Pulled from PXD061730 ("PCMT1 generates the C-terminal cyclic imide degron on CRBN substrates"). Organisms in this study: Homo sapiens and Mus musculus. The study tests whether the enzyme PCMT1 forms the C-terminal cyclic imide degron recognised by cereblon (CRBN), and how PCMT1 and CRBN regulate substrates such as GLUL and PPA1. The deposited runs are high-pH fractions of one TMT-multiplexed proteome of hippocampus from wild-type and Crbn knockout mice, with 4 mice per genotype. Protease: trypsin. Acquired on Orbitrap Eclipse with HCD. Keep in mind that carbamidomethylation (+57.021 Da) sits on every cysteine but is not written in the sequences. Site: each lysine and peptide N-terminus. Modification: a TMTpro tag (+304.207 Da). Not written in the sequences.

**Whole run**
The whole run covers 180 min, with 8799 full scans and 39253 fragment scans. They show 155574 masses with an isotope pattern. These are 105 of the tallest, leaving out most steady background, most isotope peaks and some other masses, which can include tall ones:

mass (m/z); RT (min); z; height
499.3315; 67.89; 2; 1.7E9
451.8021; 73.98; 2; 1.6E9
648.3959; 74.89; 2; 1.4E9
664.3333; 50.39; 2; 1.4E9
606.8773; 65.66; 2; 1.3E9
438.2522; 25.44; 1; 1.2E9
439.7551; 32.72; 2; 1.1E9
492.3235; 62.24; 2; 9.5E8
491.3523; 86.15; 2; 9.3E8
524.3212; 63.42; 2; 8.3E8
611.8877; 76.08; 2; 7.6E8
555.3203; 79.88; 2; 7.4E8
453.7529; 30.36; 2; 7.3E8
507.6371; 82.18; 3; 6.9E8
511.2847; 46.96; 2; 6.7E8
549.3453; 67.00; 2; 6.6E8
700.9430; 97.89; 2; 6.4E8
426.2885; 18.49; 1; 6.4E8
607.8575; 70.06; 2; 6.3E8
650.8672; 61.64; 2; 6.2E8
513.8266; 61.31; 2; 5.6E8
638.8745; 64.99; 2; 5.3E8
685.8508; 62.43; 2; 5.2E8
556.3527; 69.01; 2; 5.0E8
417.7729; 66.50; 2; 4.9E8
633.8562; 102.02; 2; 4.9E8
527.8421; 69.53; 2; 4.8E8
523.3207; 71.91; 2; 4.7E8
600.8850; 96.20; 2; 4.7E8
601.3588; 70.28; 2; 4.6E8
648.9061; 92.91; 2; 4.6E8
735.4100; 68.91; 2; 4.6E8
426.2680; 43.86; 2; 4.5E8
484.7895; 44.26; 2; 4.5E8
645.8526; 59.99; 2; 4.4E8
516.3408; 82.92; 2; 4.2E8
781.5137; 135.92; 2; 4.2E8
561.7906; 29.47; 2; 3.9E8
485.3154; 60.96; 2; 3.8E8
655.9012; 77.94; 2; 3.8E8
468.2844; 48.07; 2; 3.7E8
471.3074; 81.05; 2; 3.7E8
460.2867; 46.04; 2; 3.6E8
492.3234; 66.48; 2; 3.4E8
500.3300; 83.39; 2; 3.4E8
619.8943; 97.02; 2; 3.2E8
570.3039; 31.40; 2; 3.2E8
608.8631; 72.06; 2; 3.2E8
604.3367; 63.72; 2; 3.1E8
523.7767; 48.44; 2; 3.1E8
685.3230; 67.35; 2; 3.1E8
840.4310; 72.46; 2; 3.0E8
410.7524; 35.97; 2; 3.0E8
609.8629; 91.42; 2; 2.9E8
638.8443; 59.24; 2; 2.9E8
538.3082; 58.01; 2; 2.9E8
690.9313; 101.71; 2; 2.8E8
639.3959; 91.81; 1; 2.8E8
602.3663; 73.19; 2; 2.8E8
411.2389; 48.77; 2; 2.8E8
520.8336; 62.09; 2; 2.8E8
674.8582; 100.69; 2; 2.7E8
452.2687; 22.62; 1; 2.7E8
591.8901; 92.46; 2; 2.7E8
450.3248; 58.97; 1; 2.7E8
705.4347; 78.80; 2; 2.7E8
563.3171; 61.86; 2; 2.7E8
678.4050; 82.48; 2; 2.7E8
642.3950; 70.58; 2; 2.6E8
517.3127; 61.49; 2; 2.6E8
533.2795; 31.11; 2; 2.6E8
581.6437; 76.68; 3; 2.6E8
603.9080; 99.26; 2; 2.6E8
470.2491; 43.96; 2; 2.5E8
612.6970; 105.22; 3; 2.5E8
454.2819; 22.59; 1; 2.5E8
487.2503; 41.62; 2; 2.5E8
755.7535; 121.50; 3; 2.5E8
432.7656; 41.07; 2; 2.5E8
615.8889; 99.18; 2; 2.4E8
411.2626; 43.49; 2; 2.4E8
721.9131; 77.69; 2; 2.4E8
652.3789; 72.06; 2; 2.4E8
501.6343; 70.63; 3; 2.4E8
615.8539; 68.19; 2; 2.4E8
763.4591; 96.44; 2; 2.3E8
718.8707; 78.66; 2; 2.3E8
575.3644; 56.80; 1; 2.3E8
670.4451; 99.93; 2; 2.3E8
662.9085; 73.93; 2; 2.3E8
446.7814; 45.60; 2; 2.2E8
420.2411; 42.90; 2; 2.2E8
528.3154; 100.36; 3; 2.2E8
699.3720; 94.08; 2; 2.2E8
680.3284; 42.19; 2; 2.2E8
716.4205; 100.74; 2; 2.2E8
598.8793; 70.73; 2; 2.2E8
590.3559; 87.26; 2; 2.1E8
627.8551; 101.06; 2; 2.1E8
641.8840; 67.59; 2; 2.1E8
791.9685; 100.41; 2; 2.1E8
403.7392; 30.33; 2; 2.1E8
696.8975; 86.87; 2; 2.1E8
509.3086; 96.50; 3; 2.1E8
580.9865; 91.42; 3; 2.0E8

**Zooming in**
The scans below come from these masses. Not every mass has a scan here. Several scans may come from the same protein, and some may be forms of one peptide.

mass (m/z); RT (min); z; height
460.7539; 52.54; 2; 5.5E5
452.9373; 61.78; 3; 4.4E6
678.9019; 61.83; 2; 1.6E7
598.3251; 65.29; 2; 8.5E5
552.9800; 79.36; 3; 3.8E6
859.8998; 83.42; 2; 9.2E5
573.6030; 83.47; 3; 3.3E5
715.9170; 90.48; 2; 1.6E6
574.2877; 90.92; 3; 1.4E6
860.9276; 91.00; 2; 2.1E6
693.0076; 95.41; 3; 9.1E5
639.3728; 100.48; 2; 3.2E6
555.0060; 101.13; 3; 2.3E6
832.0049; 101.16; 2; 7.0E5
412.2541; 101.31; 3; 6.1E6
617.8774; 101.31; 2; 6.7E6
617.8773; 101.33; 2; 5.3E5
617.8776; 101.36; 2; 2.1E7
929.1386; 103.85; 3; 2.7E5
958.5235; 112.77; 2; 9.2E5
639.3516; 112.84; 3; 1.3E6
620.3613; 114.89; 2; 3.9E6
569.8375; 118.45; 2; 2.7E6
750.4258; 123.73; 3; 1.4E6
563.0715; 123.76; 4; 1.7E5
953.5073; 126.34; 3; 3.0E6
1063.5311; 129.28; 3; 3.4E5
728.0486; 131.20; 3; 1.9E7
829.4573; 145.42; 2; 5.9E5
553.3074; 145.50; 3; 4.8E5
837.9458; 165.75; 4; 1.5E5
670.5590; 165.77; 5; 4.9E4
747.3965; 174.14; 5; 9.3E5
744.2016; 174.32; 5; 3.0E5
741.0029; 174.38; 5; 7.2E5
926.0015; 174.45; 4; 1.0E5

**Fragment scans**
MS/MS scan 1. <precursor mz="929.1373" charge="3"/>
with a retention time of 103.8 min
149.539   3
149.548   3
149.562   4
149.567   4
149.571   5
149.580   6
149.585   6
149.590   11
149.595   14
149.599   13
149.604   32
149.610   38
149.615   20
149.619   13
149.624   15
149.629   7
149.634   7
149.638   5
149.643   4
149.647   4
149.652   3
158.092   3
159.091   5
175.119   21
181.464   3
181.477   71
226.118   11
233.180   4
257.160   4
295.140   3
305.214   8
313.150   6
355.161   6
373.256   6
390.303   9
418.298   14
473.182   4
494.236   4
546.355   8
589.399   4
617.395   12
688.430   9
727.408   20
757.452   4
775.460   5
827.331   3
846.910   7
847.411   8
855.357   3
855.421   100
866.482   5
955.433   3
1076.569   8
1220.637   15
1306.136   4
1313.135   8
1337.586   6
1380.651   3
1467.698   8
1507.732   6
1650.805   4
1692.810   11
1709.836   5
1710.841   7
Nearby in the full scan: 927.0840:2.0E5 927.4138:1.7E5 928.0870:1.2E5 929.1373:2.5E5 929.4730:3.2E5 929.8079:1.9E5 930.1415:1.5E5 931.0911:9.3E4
First choice: LQAASWDPQSCPQERPAGEVVR [high, 90%]
Peaks accounted for: y1 +R at 175.119 | y3 +VV at 373.256 | y7 at 727.408 | y15 at 1709.836 | y15(2+) at 855.421 | b1 +L at 418.298 | b2 +Q at 546.355 | b3 +A at 617.395 | b4 +A at 688.430 | b5 +S at 775.460 | b7 +WD at 1076.569 | b21(2+) at 1306.136 | y1-NH3 at 158.092 | y2-NH3 at 257.160 | y8-NH3 at 866.482 | y11-NH3 at 1220.637 | y13-NH3 at 1467.698 | y15-NH3 at 1692.810 | y15-NH3(2+) at 846.910 | b5-H2O at 757.452 | a1 at 390.303 | a3 at 589.399 | internal-PQ at 226.118 | internal-PQS-H2O at 295.140 | internal-PQS at 313.150 | internal-PQE at 355.161 | internal-PQSC at 473.182 | immonium W at 159.091 | tag ion at 305.214 | y15-NH3(2+)+i at 847.411 | y15+i at 1710.841

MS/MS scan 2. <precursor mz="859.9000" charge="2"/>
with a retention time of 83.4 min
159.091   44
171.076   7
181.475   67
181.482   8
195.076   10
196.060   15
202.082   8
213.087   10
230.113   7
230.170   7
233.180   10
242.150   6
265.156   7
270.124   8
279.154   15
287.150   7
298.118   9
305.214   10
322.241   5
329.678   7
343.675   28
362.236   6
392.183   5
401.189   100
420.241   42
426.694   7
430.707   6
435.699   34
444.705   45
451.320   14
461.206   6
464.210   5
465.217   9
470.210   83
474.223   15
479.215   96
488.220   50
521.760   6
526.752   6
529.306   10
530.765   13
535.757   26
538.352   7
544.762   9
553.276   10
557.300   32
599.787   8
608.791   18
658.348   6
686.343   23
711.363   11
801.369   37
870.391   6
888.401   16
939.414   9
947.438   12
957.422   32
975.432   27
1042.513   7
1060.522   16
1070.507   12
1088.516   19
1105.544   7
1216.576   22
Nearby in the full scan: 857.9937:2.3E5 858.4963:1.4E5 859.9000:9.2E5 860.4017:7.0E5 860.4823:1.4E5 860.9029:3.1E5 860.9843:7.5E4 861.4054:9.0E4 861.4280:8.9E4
First choice: DHEDSSLQWSNP [very high, 99%]
Peaks accounted for: y2 +NP at 230.113 | b1 +D at 420.241 | b2 +H at 557.300 | b3 +E at 686.343 | b4 +D at 801.369 | b5 +S at 888.401 | b6 +S at 975.432 | b6(2+) at 488.220 | b7 +L at 1088.516 | b7(2+) at 544.762 | b8 +Q at 1216.576 | b8(2+) at 608.791 | y2-NH3 at 213.087 | b5-H2O at 870.391 | b6-H2O at 957.422 | b6-H2O(2+) at 479.215 | b7-H2O at 1070.507 | b7-H2O(2+) at 535.757 | b8-H2O(2+) at 599.787 | a2 at 529.306 | a3 at 658.348 | a6 at 947.438 | a7 at 1060.522 | internal-SN at 202.082 | internal-LQ at 242.150 | immonium W at 159.091 | tag ion at 305.214

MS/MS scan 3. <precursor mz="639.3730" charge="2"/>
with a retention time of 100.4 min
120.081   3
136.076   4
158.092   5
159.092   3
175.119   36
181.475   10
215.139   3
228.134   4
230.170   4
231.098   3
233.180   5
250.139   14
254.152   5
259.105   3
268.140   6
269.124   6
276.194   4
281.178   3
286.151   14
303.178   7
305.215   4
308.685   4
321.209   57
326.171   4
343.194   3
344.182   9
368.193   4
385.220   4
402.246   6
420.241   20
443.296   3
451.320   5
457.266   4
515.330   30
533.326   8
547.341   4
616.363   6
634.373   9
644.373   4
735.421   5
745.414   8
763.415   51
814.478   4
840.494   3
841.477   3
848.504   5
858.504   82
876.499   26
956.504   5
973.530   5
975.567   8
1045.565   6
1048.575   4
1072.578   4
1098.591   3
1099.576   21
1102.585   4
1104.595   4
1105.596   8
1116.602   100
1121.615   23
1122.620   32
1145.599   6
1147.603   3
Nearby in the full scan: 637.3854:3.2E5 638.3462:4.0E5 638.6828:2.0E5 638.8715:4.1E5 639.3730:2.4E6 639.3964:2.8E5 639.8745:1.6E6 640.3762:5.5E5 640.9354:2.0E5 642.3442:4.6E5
First choice: DLTELVQR [very high, 99%]
Peaks accounted for: y1 +R at 175.119 | y2 +Q at 303.178 | y3 +V at 402.246 | y4 +L at 515.330 | y5 +E at 644.373 | y6 +T at 745.414 | y7 +L at 858.504 | b1 +D at 420.241 | b2 +L at 533.326 | b3 +T at 634.373 | b4 +E at 763.415 | b5 +L at 876.499 | b6 +V at 975.567 | y1-NH3 at 158.092 | y2-NH3 at 286.151 | y3-NH3 at 385.220 | y7-H2O at 840.494 | y7-NH3 at 841.477 | b3-H2O at 616.363 | a4 at 735.421 | a5 at 848.504 | internal-LT at 215.139 | internal-VQ at 228.134 | internal-TE at 231.098 | internal-LTE-H2O at 326.171 | internal-LTE at 344.182 | internal-LTEL at 457.266 | tag ion at 305.215

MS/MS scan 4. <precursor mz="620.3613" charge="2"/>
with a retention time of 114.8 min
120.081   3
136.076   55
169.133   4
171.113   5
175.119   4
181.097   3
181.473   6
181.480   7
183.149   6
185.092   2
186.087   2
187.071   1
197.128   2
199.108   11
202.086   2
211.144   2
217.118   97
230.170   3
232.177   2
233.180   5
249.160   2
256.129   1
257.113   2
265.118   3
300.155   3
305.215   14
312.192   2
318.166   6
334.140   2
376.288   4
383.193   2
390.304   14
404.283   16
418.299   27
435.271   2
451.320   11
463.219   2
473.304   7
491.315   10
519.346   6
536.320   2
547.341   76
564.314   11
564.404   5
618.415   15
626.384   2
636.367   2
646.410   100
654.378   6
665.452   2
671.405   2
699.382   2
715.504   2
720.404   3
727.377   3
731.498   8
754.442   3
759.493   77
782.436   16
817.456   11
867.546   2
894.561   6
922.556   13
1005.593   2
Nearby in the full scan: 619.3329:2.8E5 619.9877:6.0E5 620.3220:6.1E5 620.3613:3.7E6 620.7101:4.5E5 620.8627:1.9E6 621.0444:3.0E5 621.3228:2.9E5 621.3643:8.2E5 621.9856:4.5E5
First choice: IEVLYTPT [very high, 99%]
Peaks accounted for: y2 +PT at 217.118 | y3 +T at 318.166 | b1 +I at 418.299 | b2 +E at 547.341 | b3 +V at 646.410 | b4 +L at 759.493 | b5 +Y at 922.556 | y2-H2O at 199.108 | y3-H2O at 300.155 | y4-H2O at 463.219 | b6-H2O at 1005.593 | a1 at 390.304 | a2 at 519.346 | a3 at 618.415 | a4 at 731.498 | a5 at 894.561 | internal-YT at 265.118 | immonium Y at 136.076 | tag ion at 305.215

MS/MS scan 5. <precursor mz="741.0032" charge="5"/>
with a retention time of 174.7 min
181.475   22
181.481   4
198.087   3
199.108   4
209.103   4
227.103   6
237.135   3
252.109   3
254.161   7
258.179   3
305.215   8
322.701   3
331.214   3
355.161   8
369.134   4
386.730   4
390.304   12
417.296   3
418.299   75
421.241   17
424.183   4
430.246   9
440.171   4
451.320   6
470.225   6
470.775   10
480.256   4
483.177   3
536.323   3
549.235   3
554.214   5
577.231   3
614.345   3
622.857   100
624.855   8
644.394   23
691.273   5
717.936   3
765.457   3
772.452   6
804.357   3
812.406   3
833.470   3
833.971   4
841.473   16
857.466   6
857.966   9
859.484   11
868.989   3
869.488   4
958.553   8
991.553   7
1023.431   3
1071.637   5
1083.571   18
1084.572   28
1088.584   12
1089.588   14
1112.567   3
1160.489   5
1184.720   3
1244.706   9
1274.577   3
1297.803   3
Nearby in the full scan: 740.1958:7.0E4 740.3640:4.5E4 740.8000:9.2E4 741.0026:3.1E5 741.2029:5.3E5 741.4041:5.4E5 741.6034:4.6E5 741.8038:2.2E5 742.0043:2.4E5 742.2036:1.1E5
First choice: IPEQSVLLLHACAHNPTGVDPRPEQWK [very high, 99%]
Peaks accounted for: y1 +K at 451.320 | y3 +QW at 765.457 | y5 +PE at 991.553 | y7 +PR at 1244.706 | y7(2+) at 622.857 | y12(2+) at 857.466 | b1 +I at 418.299 | b3 +PE at 644.394 | b4 +Q at 772.452 | b5 +S at 859.484 | b6 +V at 958.553 | b7 +L at 1071.637 | b8 +L at 1184.720 | b9 +L at 1297.803 | b10(2+) +H at 717.936 | b12(2+) +AC at 833.470 | b13(2+) +A at 868.989 | y7-NH3(2+) at 614.345 | b5-H2O at 841.473 | a1 at 390.304 | internal-PT at 199.108 | internal-HA at 209.103 | internal-PE at 227.103 | internal-HN at 252.109 | internal-PR at 254.161 | internal-PEQ at 355.161 | internal-HAC at 369.134 | internal-HACA at 440.171 | internal-PTGVD at 470.225 | internal-PRPE at 480.256 | internal-CAHN at 483.177 | tag ion at 305.215 | b12(2+)+i at 833.971 | y12(2+)+i at 857.966 | b13(2+)+i at 869.488

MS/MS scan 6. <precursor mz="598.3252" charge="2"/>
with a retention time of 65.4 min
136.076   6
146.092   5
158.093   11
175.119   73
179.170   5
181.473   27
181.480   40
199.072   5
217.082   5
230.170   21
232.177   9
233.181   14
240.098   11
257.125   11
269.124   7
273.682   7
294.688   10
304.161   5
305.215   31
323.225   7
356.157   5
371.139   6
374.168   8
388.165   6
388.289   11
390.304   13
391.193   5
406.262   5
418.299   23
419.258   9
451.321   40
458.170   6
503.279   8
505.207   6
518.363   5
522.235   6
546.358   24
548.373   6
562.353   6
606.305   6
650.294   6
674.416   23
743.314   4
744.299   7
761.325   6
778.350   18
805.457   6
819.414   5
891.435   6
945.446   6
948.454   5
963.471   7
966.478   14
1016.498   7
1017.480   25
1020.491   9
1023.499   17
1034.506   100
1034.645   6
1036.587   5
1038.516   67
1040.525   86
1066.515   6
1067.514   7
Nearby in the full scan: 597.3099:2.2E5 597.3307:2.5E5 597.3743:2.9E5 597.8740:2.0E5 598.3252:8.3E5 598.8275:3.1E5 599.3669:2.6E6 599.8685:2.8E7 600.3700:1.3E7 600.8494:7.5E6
First choice: LQQMSER [very high, 99%]
Peaks accounted for: y1 +R at 175.119 | y2 +E at 304.161 | y3 +S at 391.193 | y4 +M at 522.235 | y5 +Q at 650.294 | y6 +Q at 778.350 | b1 +L at 418.299 | b2 +Q at 546.358 | b3 +Q at 674.416 | b4 +M at 805.457 | y1-NH3 at 158.093 | y3-NH3 at 374.168 | y4-NH3 at 505.207 | y6-NH3 at 761.325 | a1 at 390.304 | a2 at 518.363 | internal-QQM at 388.165 | tag ion at 305.215

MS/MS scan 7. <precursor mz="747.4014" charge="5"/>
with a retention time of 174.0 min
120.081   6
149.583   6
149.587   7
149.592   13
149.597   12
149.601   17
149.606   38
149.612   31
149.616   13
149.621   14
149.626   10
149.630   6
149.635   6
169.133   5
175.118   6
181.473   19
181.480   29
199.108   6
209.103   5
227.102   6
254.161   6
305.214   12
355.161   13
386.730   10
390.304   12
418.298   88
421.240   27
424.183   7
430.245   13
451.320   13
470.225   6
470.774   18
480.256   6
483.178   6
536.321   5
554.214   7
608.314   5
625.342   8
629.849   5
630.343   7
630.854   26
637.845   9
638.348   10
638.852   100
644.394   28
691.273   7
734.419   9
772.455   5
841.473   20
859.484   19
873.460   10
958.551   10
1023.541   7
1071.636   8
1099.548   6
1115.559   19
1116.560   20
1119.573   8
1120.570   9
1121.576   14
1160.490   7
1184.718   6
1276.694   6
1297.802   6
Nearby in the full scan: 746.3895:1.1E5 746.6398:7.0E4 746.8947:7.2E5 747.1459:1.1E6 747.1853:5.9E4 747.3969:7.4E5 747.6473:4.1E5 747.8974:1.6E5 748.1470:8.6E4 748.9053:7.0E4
Compared with scan 5, this peptide measures about 31.99 Da heavier. Recurring here: that scan's b3, b4, b5, b6, b7, b8, b9 and y1. Moved by the same mass, divided by the ion's charge: that scan's y5 to 1023.541, y7 to 1276.694, y7(2+) to 638.852, y12(2+) to 873.460.
First choice: IPEQSVLLLHACAHNPTGVDPRPEQW(diox)K [high, 85%]; else something else [very low, 15%]
Peaks accounted for: y1 +K at 451.320 | y5 at 1023.541 | y7 +PR at 1276.694 | y7(2+) at 638.852 | y12(2+) at 873.460 | b1 +I at 418.298 | b3 +PE at 644.394 | b4 +Q at 772.455 | b5 +S at 859.484 | b6 +V at 958.551 | b7 +L at 1071.636 | b8 +L at 1184.718 | b9 +L at 1297.802 | b14(3+) at 625.342 | y7-H2O(2+) at 629.849 | y7-NH3(2+) at 630.343 | b5-H2O at 841.473 | a1 at 390.304 | internal-PEQ at 355.161 | internal-PTGVD at 470.225 | internal-PRPE at 480.256 | internal-CAHN at 483.178 | internal-PRPEQ at 608.314 | tag ion at 305.214

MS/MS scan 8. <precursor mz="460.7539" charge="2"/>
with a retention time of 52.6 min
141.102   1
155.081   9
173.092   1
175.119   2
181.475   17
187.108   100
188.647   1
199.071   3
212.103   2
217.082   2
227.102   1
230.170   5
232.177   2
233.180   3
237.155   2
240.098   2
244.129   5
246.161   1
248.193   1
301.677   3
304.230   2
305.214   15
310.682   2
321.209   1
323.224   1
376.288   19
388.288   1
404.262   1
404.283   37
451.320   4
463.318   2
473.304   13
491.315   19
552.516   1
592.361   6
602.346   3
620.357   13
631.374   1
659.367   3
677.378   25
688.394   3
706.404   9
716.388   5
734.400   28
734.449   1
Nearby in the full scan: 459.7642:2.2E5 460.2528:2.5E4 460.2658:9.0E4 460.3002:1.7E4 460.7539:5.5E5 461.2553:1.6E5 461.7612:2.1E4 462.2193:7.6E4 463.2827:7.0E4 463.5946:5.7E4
First choice: VSEGGPA [high, 95%]
Peaks accounted for: y2 +PA at 187.108 | y3 +G at 244.129 | b1 +V at 404.283 | b2 +S at 491.315 | b3 +E at 620.357 | b4 +G at 677.378 | b5 +G at 734.400 | b2-H2O at 473.304 | b3-H2O at 602.346 | b4-H2O at 659.367 | b5-H2O at 716.388 | a1 at 376.288 | a2 at 463.318 | a3 at 592.361 | a5 at 706.404 | internal-GP at 155.081 | internal-SE-H2O at 199.071 | internal-GGP at 212.103 | internal-SE at 217.082 | tag ion at 305.214

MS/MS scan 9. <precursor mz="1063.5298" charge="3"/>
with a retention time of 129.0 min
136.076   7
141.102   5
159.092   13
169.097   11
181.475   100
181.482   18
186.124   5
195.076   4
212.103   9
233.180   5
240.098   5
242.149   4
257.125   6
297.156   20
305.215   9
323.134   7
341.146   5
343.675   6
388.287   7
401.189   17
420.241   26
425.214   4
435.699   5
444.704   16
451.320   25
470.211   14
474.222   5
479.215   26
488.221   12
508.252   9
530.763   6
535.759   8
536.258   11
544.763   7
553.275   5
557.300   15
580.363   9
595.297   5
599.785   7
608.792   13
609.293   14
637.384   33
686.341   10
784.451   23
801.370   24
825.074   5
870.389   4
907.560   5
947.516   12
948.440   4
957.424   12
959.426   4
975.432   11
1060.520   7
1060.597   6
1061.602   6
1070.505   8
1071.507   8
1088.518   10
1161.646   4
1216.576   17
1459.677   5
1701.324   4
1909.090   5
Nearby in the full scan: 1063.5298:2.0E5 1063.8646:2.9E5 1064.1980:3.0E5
Against scan 2, this peptide measures about 1469.78 Da heavier. Recurring here: that scan's b3, b4, b6, b6(2+), b7, b7(2+), b8 and b8(2+).
First choice: DHEDSSLQWSNPAQQTLYFGEK [very high, 99%]
Peaks accounted for: y1 +K at 451.320 | y2 +E at 580.363 | y3 +G at 637.384 | y4 +F at 784.451 | y5 +Y at 947.516 | y6 +L at 1060.597 | y7 +T at 1161.646 | b1 +D at 420.241 | b2 +H at 557.300 | b3 +E at 686.341 | b3(2+) at 343.675 | b4 +D at 801.370 | b4(2+) at 401.189 | b5(2+) +S at 444.704 | b6 +S at 975.432 | b6(2+) at 488.221 | b7 +L at 1088.518 | b7(2+) at 544.763 | b8 +Q at 1216.576 | b8(2+) at 608.792 | b5-H2O at 870.389 | b5-H2O(2+) at 435.699 | b6-H2O at 957.424 | b6-H2O(2+) at 479.215 | b7-H2O at 1070.505 | b7-H2O(2+) at 535.759 | b8-H2O(2+) at 599.785 | a7 at 1060.520 | internal-PA-CO at 141.102 | internal-PA at 169.097 | internal-NP at 212.103 | internal-LQ at 242.149 | internal-QQ at 257.125 | internal-PAQ at 297.156 | internal-PAQQ at 425.214 | immonium Y at 136.076 | immonium W at 159.092 | tag ion at 305.215 | b7-H2O(2+)+i at 536.258 | b8(2+)+i at 609.293 | y6+i at 1061.602 | b7-H2O+i at 1071.507

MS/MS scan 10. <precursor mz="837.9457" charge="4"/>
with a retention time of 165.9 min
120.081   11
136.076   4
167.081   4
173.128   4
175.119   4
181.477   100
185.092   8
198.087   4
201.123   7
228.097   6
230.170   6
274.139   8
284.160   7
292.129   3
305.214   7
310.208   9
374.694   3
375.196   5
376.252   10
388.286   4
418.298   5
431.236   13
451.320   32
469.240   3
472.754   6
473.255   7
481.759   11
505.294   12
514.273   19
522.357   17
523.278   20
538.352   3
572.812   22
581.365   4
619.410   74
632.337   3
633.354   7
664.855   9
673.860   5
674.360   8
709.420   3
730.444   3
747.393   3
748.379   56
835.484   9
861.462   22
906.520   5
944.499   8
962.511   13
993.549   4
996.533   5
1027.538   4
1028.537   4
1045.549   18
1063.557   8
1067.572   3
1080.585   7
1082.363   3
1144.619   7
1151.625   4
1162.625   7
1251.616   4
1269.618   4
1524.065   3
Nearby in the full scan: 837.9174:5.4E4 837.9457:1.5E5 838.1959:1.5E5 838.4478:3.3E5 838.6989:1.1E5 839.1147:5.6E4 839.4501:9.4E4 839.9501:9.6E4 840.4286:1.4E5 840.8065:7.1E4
First choice: AEQDLTTVTTFASSLASGLASSASEPAK [very high, 99%]
Peaks accounted for: y1 +K at 451.320 | y2 +A at 522.357 | y3 +P at 619.410 | y3(2+) at 310.208 | y5 +SE at 835.484 | y6 +A at 906.520 | y7 +S at 993.549 | y8 +S at 1080.585 | y9 +A at 1151.625 | b1 +A at 376.252 | b2 +E at 505.294 | b3 +Q at 633.354 | b4 +D at 748.379 | b5 +L at 861.462 | b6 +T at 962.511 | b7 +T at 1063.557 | b8 +V at 1162.625 | y4-H2O at 730.444 | b6-H2O at 944.499 | b7-H2O at 1045.549 | b8-H2O at 1144.619 | internal-TV-CO at 173.128 | internal-TV at 201.123 | immonium F at 120.081 | tag ion at 305.214

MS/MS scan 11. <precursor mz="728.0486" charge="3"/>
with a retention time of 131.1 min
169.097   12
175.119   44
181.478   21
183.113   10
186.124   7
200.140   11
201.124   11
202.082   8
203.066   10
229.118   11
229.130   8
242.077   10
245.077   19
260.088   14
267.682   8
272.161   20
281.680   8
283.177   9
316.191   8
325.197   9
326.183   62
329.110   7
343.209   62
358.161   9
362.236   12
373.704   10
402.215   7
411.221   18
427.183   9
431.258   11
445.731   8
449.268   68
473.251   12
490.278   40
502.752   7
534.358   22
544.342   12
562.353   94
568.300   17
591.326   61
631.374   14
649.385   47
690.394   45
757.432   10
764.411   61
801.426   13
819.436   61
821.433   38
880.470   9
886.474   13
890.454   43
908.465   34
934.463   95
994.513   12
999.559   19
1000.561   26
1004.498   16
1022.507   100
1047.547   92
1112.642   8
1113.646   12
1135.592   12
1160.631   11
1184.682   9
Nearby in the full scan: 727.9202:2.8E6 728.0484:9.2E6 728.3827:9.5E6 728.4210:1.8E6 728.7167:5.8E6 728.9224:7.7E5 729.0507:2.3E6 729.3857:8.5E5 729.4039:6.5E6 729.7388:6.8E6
First choice: GSISDGSNILDEVTFPAR [very high, 99%]
Peaks accounted for: y1 +R at 175.119 | y3 +PA at 343.209 | y4 +F at 490.278 | y5 +T at 591.326 | y6 +V at 690.394 | y7 +E at 819.436 | y8 +D at 934.463 | y9 +L at 1047.547 | y10 +I at 1160.631 | b1 +G at 362.236 | b2 +S at 449.268 | b3 +I at 562.353 | b4 +S at 649.385 | b5 +D at 764.411 | b6 +G at 821.433 | b7 +S at 908.465 | b8 +N at 1022.507 | b9 +I at 1135.592 | y2-NH3 at 229.130 | y3-H2O at 325.197 | y3-NH3 at 326.183 | y4-NH3 at 473.251 | y7-H2O at 801.426 | b2-H2O at 431.258 | b3-H2O at 544.342 | b4-H2O at 631.374 | b7-H2O at 890.454 | b8-H2O at 1004.498 | a3 at 534.358 | a7 at 880.470 | a8 at 994.513 | internal-PA at 169.097 | internal-SI-H2O at 183.113 | internal-SI at 201.124 | internal-SN at 202.082 | internal-SD at 203.066 | internal-LD at 229.118 | internal-SDG-H2O at 242.077 | internal-DE at 245.077 | internal-SDG at 260.088 | internal-LDE at 358.161

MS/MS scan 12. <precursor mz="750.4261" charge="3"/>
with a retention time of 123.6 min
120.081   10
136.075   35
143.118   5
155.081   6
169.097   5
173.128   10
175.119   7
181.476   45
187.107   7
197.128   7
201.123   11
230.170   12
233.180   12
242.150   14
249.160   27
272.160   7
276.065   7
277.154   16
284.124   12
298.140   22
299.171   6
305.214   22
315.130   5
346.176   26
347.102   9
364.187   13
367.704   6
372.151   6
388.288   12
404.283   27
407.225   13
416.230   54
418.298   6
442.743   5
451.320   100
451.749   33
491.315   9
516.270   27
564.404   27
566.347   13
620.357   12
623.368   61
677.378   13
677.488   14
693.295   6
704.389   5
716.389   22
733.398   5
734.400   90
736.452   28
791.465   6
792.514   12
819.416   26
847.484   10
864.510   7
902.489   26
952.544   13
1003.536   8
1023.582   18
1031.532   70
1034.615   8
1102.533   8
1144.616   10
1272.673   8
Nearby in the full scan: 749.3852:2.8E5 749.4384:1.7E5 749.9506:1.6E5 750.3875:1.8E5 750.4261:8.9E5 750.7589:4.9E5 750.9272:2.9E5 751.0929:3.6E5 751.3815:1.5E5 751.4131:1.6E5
Against scan 8, this peptide measures about 1328.76 Da heavier. Shared peaks include scan 8's b1, b2, b3, b4 and b5.
First choice: VSEGGPAEIAGLQIGDK [very high, 99%]
Peaks accounted for: y1 +K at 451.320 | y2 +D at 566.347 | y3 +G at 623.368 | y4 +I at 736.452 | y5 +Q at 864.510 | y7 +GL at 1034.615 | b1 +V at 404.283 | b2 +S at 491.315 | b3 +E at 620.357 | b4 +G at 677.378 | b5 +G at 734.400 | b7 +PA at 902.489 | b8 +E at 1031.532 | b9 +I at 1144.616 | b11 +AG at 1272.673 | y5-NH3 at 847.484 | b5-H2O at 716.389 | a8 at 1003.536 | internal-GP at 155.081 | internal-PA at 169.097 | internal-LQ at 242.150 | internal-PAE at 298.140 | internal-GLQ at 299.171 | tag ion at 305.214

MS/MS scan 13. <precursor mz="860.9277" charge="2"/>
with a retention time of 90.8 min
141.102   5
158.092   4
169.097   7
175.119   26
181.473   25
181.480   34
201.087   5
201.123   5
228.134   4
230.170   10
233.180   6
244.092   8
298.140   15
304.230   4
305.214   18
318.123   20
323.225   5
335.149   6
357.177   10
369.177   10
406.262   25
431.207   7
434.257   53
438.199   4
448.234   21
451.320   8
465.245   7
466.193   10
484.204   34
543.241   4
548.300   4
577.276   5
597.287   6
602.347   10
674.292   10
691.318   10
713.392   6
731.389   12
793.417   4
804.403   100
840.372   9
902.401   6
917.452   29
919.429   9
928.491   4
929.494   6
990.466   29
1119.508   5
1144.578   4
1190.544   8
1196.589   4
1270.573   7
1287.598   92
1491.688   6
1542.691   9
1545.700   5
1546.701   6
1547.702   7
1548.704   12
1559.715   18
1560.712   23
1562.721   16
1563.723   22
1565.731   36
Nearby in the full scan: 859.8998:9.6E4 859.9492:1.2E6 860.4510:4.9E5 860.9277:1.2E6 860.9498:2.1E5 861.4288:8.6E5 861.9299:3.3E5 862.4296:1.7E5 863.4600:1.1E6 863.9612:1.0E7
First choice: EPAEADINELCR [very high, 99%]
Peaks accounted for: y1 +R at 175.119 | y2 +C at 335.149 | y3 +L at 448.234 | y4 +E at 577.276 | y5 +N at 691.318 | y6 +I at 804.403 | y7 +D at 919.429 | y8 +A at 990.466 | y9 +E at 1119.508 | y10 +A at 1190.544 | y11 +P at 1287.598 | b1 +E at 434.257 | b3 +PA at 602.347 | b4 +E at 731.389 | b6 +AD at 917.452 | b8 +IN at 1144.578 | y1-NH3 at 158.092 | y2-NH3 at 318.123 | y3-NH3 at 431.207 | y5-NH3 at 674.292 | y7-NH3 at 902.401 | y11-NH3 at 1270.573 | a1 at 406.262 | internal-PA-CO at 141.102 | internal-PA at 169.097 | internal-AE at 201.087 | internal-IN at 228.134 | internal-NE at 244.092 | internal-PAE at 298.140 | internal-INE at 357.177 | internal-PAEA at 369.177 | internal-PAEAD at 484.204 | internal-PAEADI at 597.287 | tag ion at 305.214

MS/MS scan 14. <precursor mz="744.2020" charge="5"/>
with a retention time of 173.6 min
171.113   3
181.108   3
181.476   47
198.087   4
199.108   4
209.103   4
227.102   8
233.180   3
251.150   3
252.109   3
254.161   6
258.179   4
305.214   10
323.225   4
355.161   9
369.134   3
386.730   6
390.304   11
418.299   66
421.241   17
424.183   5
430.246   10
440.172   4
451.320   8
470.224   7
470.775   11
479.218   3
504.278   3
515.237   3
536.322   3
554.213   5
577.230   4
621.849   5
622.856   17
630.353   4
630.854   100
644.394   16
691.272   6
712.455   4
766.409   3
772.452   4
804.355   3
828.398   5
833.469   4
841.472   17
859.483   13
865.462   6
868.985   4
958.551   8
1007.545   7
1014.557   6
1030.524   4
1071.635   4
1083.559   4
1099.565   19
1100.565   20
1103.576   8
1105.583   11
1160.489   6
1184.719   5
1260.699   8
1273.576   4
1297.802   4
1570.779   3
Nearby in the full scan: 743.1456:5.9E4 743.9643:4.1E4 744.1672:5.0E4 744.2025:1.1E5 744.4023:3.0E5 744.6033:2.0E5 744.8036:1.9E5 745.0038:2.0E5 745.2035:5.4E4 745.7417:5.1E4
Against scan 5, this peptide measures about 15.99 Da heavier. Shared peaks include scan 5's b5, b6, b7, b8, b9, b12(2+), b13(2+) and y1. Shifted by that mass, divided by the ion's charge: that scan's y5 to 1007.545, y7 to 1260.699, y7(2+) to 630.854, y12(2+) to 865.462.
First choice: IPEQSVLLLHACAHNPTGVDPRPEQW(ox)K [moderate, 65%]; else IPEQSVLLLHACAHNPTGVDPRP(ox)EQWK [very low, 10%]; else something else [very low, 25%]
Localization is not certain.
Peaks accounted for, taking the likeliest candidate: y1 +K at 451.320 | y5 at 1007.545 | y5(2+) at 504.278 | y7 +PR at 1260.699 | y7(2+) at 630.854 | y10(2+) +GVD at 766.409 | y12(2+) +PT at 865.462 | y26(3+) at 1100.565 | b1 +I at 418.299 | b3 +PE at 644.394 | b4 +Q at 772.452 | b5 +S at 859.483 | b6 +V at 958.551 | b7 +L at 1071.635 | b8 +L at 1184.719 | b9 +L at 1297.802 | b12(2+) +HAC at 833.469 | b13(2+) +A at 868.985 | y7-H2O(2+) at 621.849 | b5-H2O at 841.472 | a1 at 390.304 | internal-PT-CO at 171.113 | internal-HA-CO at 181.108 | internal-PT at 199.108 | internal-HA at 209.103 | internal-PE at 227.102 | internal-LH at 251.150 | internal-HN at 252.109 | internal-PR at 254.161 | internal-PEQ at 355.161 | internal-HAC at 369.134 | internal-HACA at 440.172 | internal-PTGVD at 470.224 | tag ion at 305.214

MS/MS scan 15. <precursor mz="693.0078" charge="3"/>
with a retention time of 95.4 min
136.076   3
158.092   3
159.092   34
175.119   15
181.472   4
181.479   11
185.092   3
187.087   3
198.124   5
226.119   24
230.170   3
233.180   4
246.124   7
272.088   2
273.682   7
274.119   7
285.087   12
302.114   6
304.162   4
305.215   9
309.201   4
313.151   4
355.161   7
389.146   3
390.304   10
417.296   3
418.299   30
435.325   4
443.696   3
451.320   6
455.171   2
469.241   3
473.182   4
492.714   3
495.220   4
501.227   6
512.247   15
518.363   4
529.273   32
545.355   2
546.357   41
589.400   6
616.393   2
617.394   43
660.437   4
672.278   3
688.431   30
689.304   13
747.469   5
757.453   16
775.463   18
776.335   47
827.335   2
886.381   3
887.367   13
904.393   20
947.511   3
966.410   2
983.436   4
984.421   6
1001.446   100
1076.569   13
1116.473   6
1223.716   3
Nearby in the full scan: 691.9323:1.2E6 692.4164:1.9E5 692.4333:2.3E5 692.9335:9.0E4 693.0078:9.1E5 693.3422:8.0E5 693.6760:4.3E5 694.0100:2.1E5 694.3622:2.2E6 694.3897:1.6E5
Against scan 1, this peptide measures about 708.39 Da lighter. Recurring here: that scan's b1, b2, b3, b4, b5, b7 and y1. Moved by the same mass, divided by the ion's charge: scan 1's y15 to 1001.446 (y8 here), y15(2+) to 501.227 (y8(2+) here).
First choice: LQAASWDPQSCPQER [very high, 99%]
Peaks accounted for: y1 +R at 175.119 | y2 +E at 304.162 | y4 +PQ at 529.273 | y5 +C at 689.304 | y6 +S at 776.335 | y7 +Q at 904.393 | y8 +P at 1001.446 | y8(2+) at 501.227 | y9 +D at 1116.473 | b1 +L at 418.299 | b2 +Q at 546.357 | b3 +A at 617.394 | b4 +A at 688.431 | b5 +S at 775.463 | b7 +WD at 1076.569 | y1-NH3 at 158.092 | y4-NH3 at 512.247 | y5-NH3 at 672.278 | y7-H2O at 886.381 | y7-NH3 at 887.367 | y7-H2O(2+) at 443.696 | y8-H2O at 983.436 | y8-NH3 at 984.421 | y8-NH3(2+) at 492.714 | b5-H2O at 757.453 | a1 at 390.304 | a2 at 518.363 | a3 at 589.400 | a4 at 660.437 | a5 at 747.469 | internal-PQ-CO at 198.124 | internal-PQ at 226.119 | internal-SW-CO at 246.124 | internal-SW at 274.119 | internal-WD at 302.114 | internal-PQS at 313.151 | internal-PQE at 355.161 | internal-SWD at 389.146 | internal-PQSC at 473.182 | immonium W at 159.092 | tag ion at 305.215

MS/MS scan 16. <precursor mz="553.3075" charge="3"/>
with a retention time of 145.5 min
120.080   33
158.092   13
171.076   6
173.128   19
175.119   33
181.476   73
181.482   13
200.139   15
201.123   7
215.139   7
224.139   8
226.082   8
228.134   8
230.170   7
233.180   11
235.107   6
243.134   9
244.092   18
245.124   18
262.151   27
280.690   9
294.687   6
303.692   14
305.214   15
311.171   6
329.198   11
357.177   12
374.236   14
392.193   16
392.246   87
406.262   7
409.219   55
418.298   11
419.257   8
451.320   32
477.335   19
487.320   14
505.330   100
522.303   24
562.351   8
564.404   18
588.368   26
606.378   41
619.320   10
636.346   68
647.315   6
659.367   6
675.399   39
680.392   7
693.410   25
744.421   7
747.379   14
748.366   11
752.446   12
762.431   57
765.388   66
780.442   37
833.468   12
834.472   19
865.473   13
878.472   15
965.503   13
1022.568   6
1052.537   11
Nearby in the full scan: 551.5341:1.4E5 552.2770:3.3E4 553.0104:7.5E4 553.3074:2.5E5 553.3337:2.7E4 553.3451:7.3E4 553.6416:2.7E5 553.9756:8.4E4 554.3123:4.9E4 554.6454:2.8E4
First choice: SLTSSLENIFSR [very high, 99%]
Peaks accounted for: y1 +R at 175.119 | y2 +S at 262.151 | y3 +F at 409.219 | y4 +I at 522.303 | y5 +N at 636.346 | y6 +E at 765.388 | y7 +L at 878.472 | y8 +S at 965.503 | y9 +S at 1052.537 | b1 +S at 392.246 | b2 +L at 505.330 | b3 +T at 606.378 | b4 +S at 693.410 | b5 +S at 780.442 | b7 +LE at 1022.568 | y1-NH3 at 158.092 | y2-NH3 at 245.124 | y3-NH3 at 392.193 | y5-NH3 at 619.320 | y6-H2O at 747.379 | y6-NH3 at 748.366 | b2-H2O at 487.320 | b3-H2O at 588.368 | b4-H2O at 675.399 | b5-H2O at 762.431 | a2 at 477.335 | a5 at 752.446 | internal-SL-CO at 173.128 | internal-NI-CO at 200.139 | internal-SL at 201.123 | internal-LT at 215.139 | internal-EN-H2O at 226.082 | internal-NI at 228.134 | internal-FS at 235.107 | internal-LE at 243.134 | internal-EN at 244.092 | internal-LEN at 357.177 | immonium F at 120.080 | tag ion at 305.214

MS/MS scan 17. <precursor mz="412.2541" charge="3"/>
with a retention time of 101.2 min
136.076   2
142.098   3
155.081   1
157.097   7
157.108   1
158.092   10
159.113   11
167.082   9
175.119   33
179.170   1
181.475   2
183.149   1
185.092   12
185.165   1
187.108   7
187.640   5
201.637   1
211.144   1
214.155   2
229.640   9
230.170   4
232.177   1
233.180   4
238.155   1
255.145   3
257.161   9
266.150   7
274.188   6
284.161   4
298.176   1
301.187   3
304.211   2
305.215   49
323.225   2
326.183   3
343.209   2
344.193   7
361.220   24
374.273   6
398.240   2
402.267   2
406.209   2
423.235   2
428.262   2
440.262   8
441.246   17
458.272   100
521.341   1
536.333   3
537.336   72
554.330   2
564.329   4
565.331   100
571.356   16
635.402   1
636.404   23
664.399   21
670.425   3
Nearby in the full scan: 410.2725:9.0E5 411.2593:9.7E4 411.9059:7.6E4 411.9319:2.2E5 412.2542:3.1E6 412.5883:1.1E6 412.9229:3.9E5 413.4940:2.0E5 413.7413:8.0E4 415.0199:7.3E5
First choice: PYVLPSVR [very high, 99%]
Peaks accounted for: y1 +R at 175.119 | y2 +V at 274.188 | y3 +S at 361.220 | y4 +P at 458.272 | y4(2+) at 229.640 | y5 +L at 571.356 | y6 +V at 670.425 | b1 +P at 402.267 | b2 +Y at 565.331 | b3 +V at 664.399 | y1-H2O at 157.108 | y1-NH3 at 158.092 | y2-NH3 at 257.161 | y3-H2O at 343.209 | y3-NH3 at 344.193 | y4-H2O at 440.262 | y4-NH3 at 441.246 | y5-NH3 at 554.330 | a1 at 374.273 | a2 at 537.336 | a3 at 636.404 | internal-PS-CO at 157.097 | internal-SV-CO at 159.113 | internal-PS-H2O at 167.082 | internal-LP-CO at 183.149 | internal-PS at 185.092 | internal-SV at 187.108 | internal-LP at 211.144 | internal-PSV-H2O at 266.150 | internal-PSV at 284.161 | internal-LPS at 298.176 | immonium Y at 136.076 | tag ion at 305.215

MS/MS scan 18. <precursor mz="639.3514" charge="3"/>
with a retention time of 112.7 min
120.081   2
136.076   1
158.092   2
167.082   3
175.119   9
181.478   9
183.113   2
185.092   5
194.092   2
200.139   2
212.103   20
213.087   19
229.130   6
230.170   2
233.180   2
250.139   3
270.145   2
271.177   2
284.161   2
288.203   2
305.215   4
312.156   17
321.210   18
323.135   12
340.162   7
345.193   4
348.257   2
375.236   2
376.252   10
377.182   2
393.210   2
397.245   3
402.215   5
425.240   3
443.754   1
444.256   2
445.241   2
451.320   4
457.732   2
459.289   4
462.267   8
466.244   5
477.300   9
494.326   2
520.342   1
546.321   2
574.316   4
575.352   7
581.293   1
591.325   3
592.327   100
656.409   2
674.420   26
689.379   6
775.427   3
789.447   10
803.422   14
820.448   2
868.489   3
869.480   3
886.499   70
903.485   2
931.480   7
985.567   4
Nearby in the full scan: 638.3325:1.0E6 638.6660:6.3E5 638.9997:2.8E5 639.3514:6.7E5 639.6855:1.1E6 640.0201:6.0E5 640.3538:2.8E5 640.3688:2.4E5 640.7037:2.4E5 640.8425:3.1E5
First choice: ATDPNQVPDVISSIR [very high, 99%]
Peaks accounted for: y1 +R at 175.119 | y2 +I at 288.203 | y3 +S at 375.236 | y4 +S at 462.267 | y5 +I at 575.352 | y6 +V at 674.420 | y7 +D at 789.447 | y8 +P at 886.499 | y8(2+) at 443.754 | y9 +V at 985.567 | b1 +A at 376.252 | b2 +T at 477.300 | b3 +D at 592.327 | b4 +P at 689.379 | b5 +N at 803.422 | b6 +Q at 931.480 | y1-NH3 at 158.092 | y2-NH3 at 271.177 | y4-H2O at 444.256 | y4-NH3 at 445.241 | y6-H2O at 656.409 | y8-H2O at 868.489 | y8-NH3 at 869.480 | b2-H2O at 459.289 | b3-H2O at 574.316 | a1 at 348.257 | a5 at 775.427 | a6 at 903.485 | internal-DP-CO at 185.092 | internal-PN at 212.103 | internal-DP at 213.087 | internal-VPD at 312.156 | internal-PNQ at 340.162 | internal-PDVI at 425.240 | tag ion at 305.215

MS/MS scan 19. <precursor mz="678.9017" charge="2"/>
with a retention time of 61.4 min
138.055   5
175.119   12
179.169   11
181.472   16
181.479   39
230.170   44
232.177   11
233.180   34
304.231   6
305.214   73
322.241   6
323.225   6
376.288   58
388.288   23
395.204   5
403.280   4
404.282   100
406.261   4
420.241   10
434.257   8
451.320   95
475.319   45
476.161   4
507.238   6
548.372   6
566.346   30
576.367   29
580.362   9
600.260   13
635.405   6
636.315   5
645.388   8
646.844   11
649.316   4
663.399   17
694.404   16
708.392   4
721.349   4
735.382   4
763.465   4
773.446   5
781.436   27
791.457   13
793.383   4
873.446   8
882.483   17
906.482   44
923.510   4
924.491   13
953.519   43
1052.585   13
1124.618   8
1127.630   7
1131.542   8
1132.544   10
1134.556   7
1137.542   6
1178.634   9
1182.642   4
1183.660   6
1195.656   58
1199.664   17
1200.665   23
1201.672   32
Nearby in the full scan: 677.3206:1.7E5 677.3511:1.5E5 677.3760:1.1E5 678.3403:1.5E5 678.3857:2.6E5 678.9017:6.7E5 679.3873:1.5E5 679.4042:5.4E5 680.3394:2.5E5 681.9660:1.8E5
First choice: VATSQDK [very high, 99%]
Peaks accounted for: y1 +K at 451.320 | y2 +D at 566.346 | y3 +Q at 694.404 | y4 +S at 781.436 | y5 +T at 882.483 | y6 +A at 953.519 | b1 +V at 404.282 | b2 +A at 475.319 | b3 +T at 576.367 | b4 +S at 663.399 | b5 +Q at 791.457 | b6 +D at 906.482 | b4-H2O at 645.388 | b5-H2O at 773.446 | a1 at 376.288 | a3 at 548.372 | a4 at 635.405 | a5 at 763.465 | tag ion at 305.214

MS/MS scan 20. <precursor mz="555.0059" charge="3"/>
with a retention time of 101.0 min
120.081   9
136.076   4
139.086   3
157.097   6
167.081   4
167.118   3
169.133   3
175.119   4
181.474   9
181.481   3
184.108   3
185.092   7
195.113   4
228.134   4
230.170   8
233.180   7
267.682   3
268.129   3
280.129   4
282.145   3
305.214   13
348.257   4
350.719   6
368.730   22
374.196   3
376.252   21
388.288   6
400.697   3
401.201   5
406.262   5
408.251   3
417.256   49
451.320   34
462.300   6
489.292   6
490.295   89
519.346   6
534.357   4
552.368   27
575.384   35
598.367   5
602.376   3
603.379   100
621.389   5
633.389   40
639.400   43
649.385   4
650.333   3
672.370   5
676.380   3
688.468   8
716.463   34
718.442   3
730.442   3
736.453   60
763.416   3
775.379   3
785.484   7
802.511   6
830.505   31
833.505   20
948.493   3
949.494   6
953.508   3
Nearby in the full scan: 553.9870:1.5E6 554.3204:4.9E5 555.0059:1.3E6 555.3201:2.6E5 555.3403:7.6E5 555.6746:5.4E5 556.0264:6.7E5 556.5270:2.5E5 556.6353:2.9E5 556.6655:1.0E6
First choice: ANLLNPPSTK [very high, 99%]
Peaks accounted for: y1 +K at 451.320 | y2 +T at 552.368 | y3 +S at 639.400 | y4 +P at 736.453 | y4(2+) at 368.730 | y5 +P at 833.505 | y5(2+) at 417.256 | b1 +A at 376.252 | b2 +N at 490.295 | b3 +L at 603.379 | b4 +L at 716.463 | b5 +N at 830.505 | y2-H2O at 534.357 | y2-H2O(2+) at 267.682 | y3-H2O at 621.389 | y4-H2O at 718.442 | y5-H2O(2+) at 408.251 | a1 at 348.257 | a2 at 462.300 | a3 at 575.384 | a4 at 688.468 | a5 at 802.511 | internal-PS-CO at 157.097 | internal-PS-H2O at 167.081 | internal-PP-CO at 167.118 | internal-PS at 185.092 | internal-PP at 195.113 | internal-NL at 228.134 | internal-PPS at 282.145 | tag ion at 305.214

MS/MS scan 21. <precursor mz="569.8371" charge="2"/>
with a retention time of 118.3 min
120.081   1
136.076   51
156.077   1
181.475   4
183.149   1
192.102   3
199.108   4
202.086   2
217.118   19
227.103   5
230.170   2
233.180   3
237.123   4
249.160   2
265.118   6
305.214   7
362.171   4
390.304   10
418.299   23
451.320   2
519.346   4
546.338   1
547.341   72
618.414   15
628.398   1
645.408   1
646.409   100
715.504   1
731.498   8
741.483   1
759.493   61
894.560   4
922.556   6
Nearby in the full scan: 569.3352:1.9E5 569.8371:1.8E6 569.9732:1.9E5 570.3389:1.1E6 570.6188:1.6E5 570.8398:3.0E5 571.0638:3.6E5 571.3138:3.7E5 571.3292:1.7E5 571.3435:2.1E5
Relative to scan 4, this peptide measures about 101.05 Da lighter. The peaks in common include scan 4's b1, b2, b3, b4 and b5. Moved by the same mass: that scan's y3 to 217.118 (y2 here).
First choice: IEVLYTP [high, 95%]
Peaks accounted for: y2 +TP at 217.118 | b1 +I at 418.299 | b2 +E at 547.341 | b3 +V at 646.409 | b4 +L at 759.493 | b5 +Y at 922.556 | y2-H2O at 199.108 | y3-H2O at 362.171 | b3-H2O at 628.398 | b4-H2O at 741.483 | a1 at 390.304 | a2 at 519.346 | a3 at 618.414 | a4 at 731.498 | a5 at 894.560 | internal-YT-CO at 237.123 | internal-YT at 265.118 | immonium Y at 136.076 | tag ion at 305.214

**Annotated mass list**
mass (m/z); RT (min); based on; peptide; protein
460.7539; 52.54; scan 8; VSEGGPA; Tax1bp3
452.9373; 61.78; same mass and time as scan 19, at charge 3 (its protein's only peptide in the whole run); VATSQDK; Atp1a3 (rests on one peptide)
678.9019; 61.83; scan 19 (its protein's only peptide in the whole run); VATSQDK; Atp1a3 (rests on one peptide)
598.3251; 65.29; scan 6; LQQMSER; Kxd1
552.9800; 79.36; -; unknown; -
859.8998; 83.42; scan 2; DHEDSSLQWSNP; Cadm3
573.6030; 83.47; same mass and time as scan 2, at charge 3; DHEDSSLQWSNP; Cadm3
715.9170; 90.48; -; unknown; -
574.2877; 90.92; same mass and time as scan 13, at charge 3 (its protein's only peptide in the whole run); EPAEADINELCR; Bloc1s2 (rests on one peptide)
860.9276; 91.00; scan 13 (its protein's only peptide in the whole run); EPAEADINELCR; Bloc1s2 (rests on one peptide)
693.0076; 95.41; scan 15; LQAASWDPQSCPQER; Mlc1
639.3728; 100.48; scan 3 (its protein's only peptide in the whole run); DLTELVQR; Fut8 (rests on one peptide)
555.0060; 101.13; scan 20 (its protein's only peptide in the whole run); ANLLNPPSTK; Vac14 (rests on one peptide)
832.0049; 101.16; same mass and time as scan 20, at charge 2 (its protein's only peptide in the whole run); ANLLNPPSTK; Vac14 (rests on one peptide)
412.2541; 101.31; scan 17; PYVLPSVR; Got2
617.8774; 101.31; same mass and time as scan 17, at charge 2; PYVLPSVR; Got2
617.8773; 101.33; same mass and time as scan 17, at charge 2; PYVLPSVR; Got2
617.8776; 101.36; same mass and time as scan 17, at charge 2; PYVLPSVR; Got2
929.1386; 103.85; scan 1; LQAASWDPQSCPQERPAGEVVR; Mlc1
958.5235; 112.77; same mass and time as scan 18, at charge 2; ATDPNQVPDVISSIR; Tbc1d4
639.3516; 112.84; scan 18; ATDPNQVPDVISSIR; Tbc1d4
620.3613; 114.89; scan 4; IEVLYTPT; Cadm3
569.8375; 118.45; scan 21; IEVLYTP; Cadm3
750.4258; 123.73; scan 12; VSEGGPAEIAGLQIGDK; Tax1bp3
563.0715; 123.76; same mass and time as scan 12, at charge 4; VSEGGPAEIAGLQIGDK; Tax1bp3
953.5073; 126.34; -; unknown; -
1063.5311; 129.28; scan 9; DHEDSSLQWSNPAQQTLYFGEK; Cadm3
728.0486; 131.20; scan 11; GSISDGSNILDEVTFPAR; Mlc1
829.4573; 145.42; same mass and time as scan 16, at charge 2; SLTSSLENIFSR; Tbc1d4
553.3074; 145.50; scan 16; SLTSSLENIFSR; Tbc1d4
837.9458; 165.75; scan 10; AEQDLTTVTTFASSLASGLASSASEPAK; Mettl3
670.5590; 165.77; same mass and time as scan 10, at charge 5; AEQDLTTVTTFASSLASGLASSASEPAK; Mettl3
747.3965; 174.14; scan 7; IPEQSVLLLHACAHNPTGVDPRPEQW(diox)K; Got2
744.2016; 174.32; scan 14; IPEQSVLLLHACAHNPTGVDPRPEQW(ox)K (uncertain); Got2, if the peptide is right
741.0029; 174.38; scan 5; IPEQSVLLLHACAHNPTGVDPRPEQWK; Got2
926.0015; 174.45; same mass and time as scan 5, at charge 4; IPEQSVLLLHACAHNPTGVDPRPEQWK; Got2

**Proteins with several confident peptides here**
- Scans 1, 11 and 15: 3 peptides of Membrane protein MLC1 (Mlc1, Q8VHK5). These scans cover residues 182-199 and 340-361 of its 382 residues.
- Scans 2, 4, 9 and 21: 4 peptides of Cell adhesion molecule 3 (Cadm3, Q99N28). These scans cover residues 52-73 and 225-232 of its 396 residues.
- Scans 5, 7 and 17: 2 peptides of Aspartate aminotransferase, mitochondrial (Got2, P05202). These scans cover residues 74-81 and 201-227 of its 430 residues. Scan 14 may belong here too.
- Scans 8 and 12: 2 peptides of Tax1-binding protein 3 (Tax1bp3, Q9DBG9). These scans cover residues 60-76 of its 124 residues.
- Scans 16 and 18: 2 peptides of TBC1 domain family member 4 (Tbc1d4, Q8BYJ6). These scans cover residues 161-175 and 573-584 of its 1307 residues.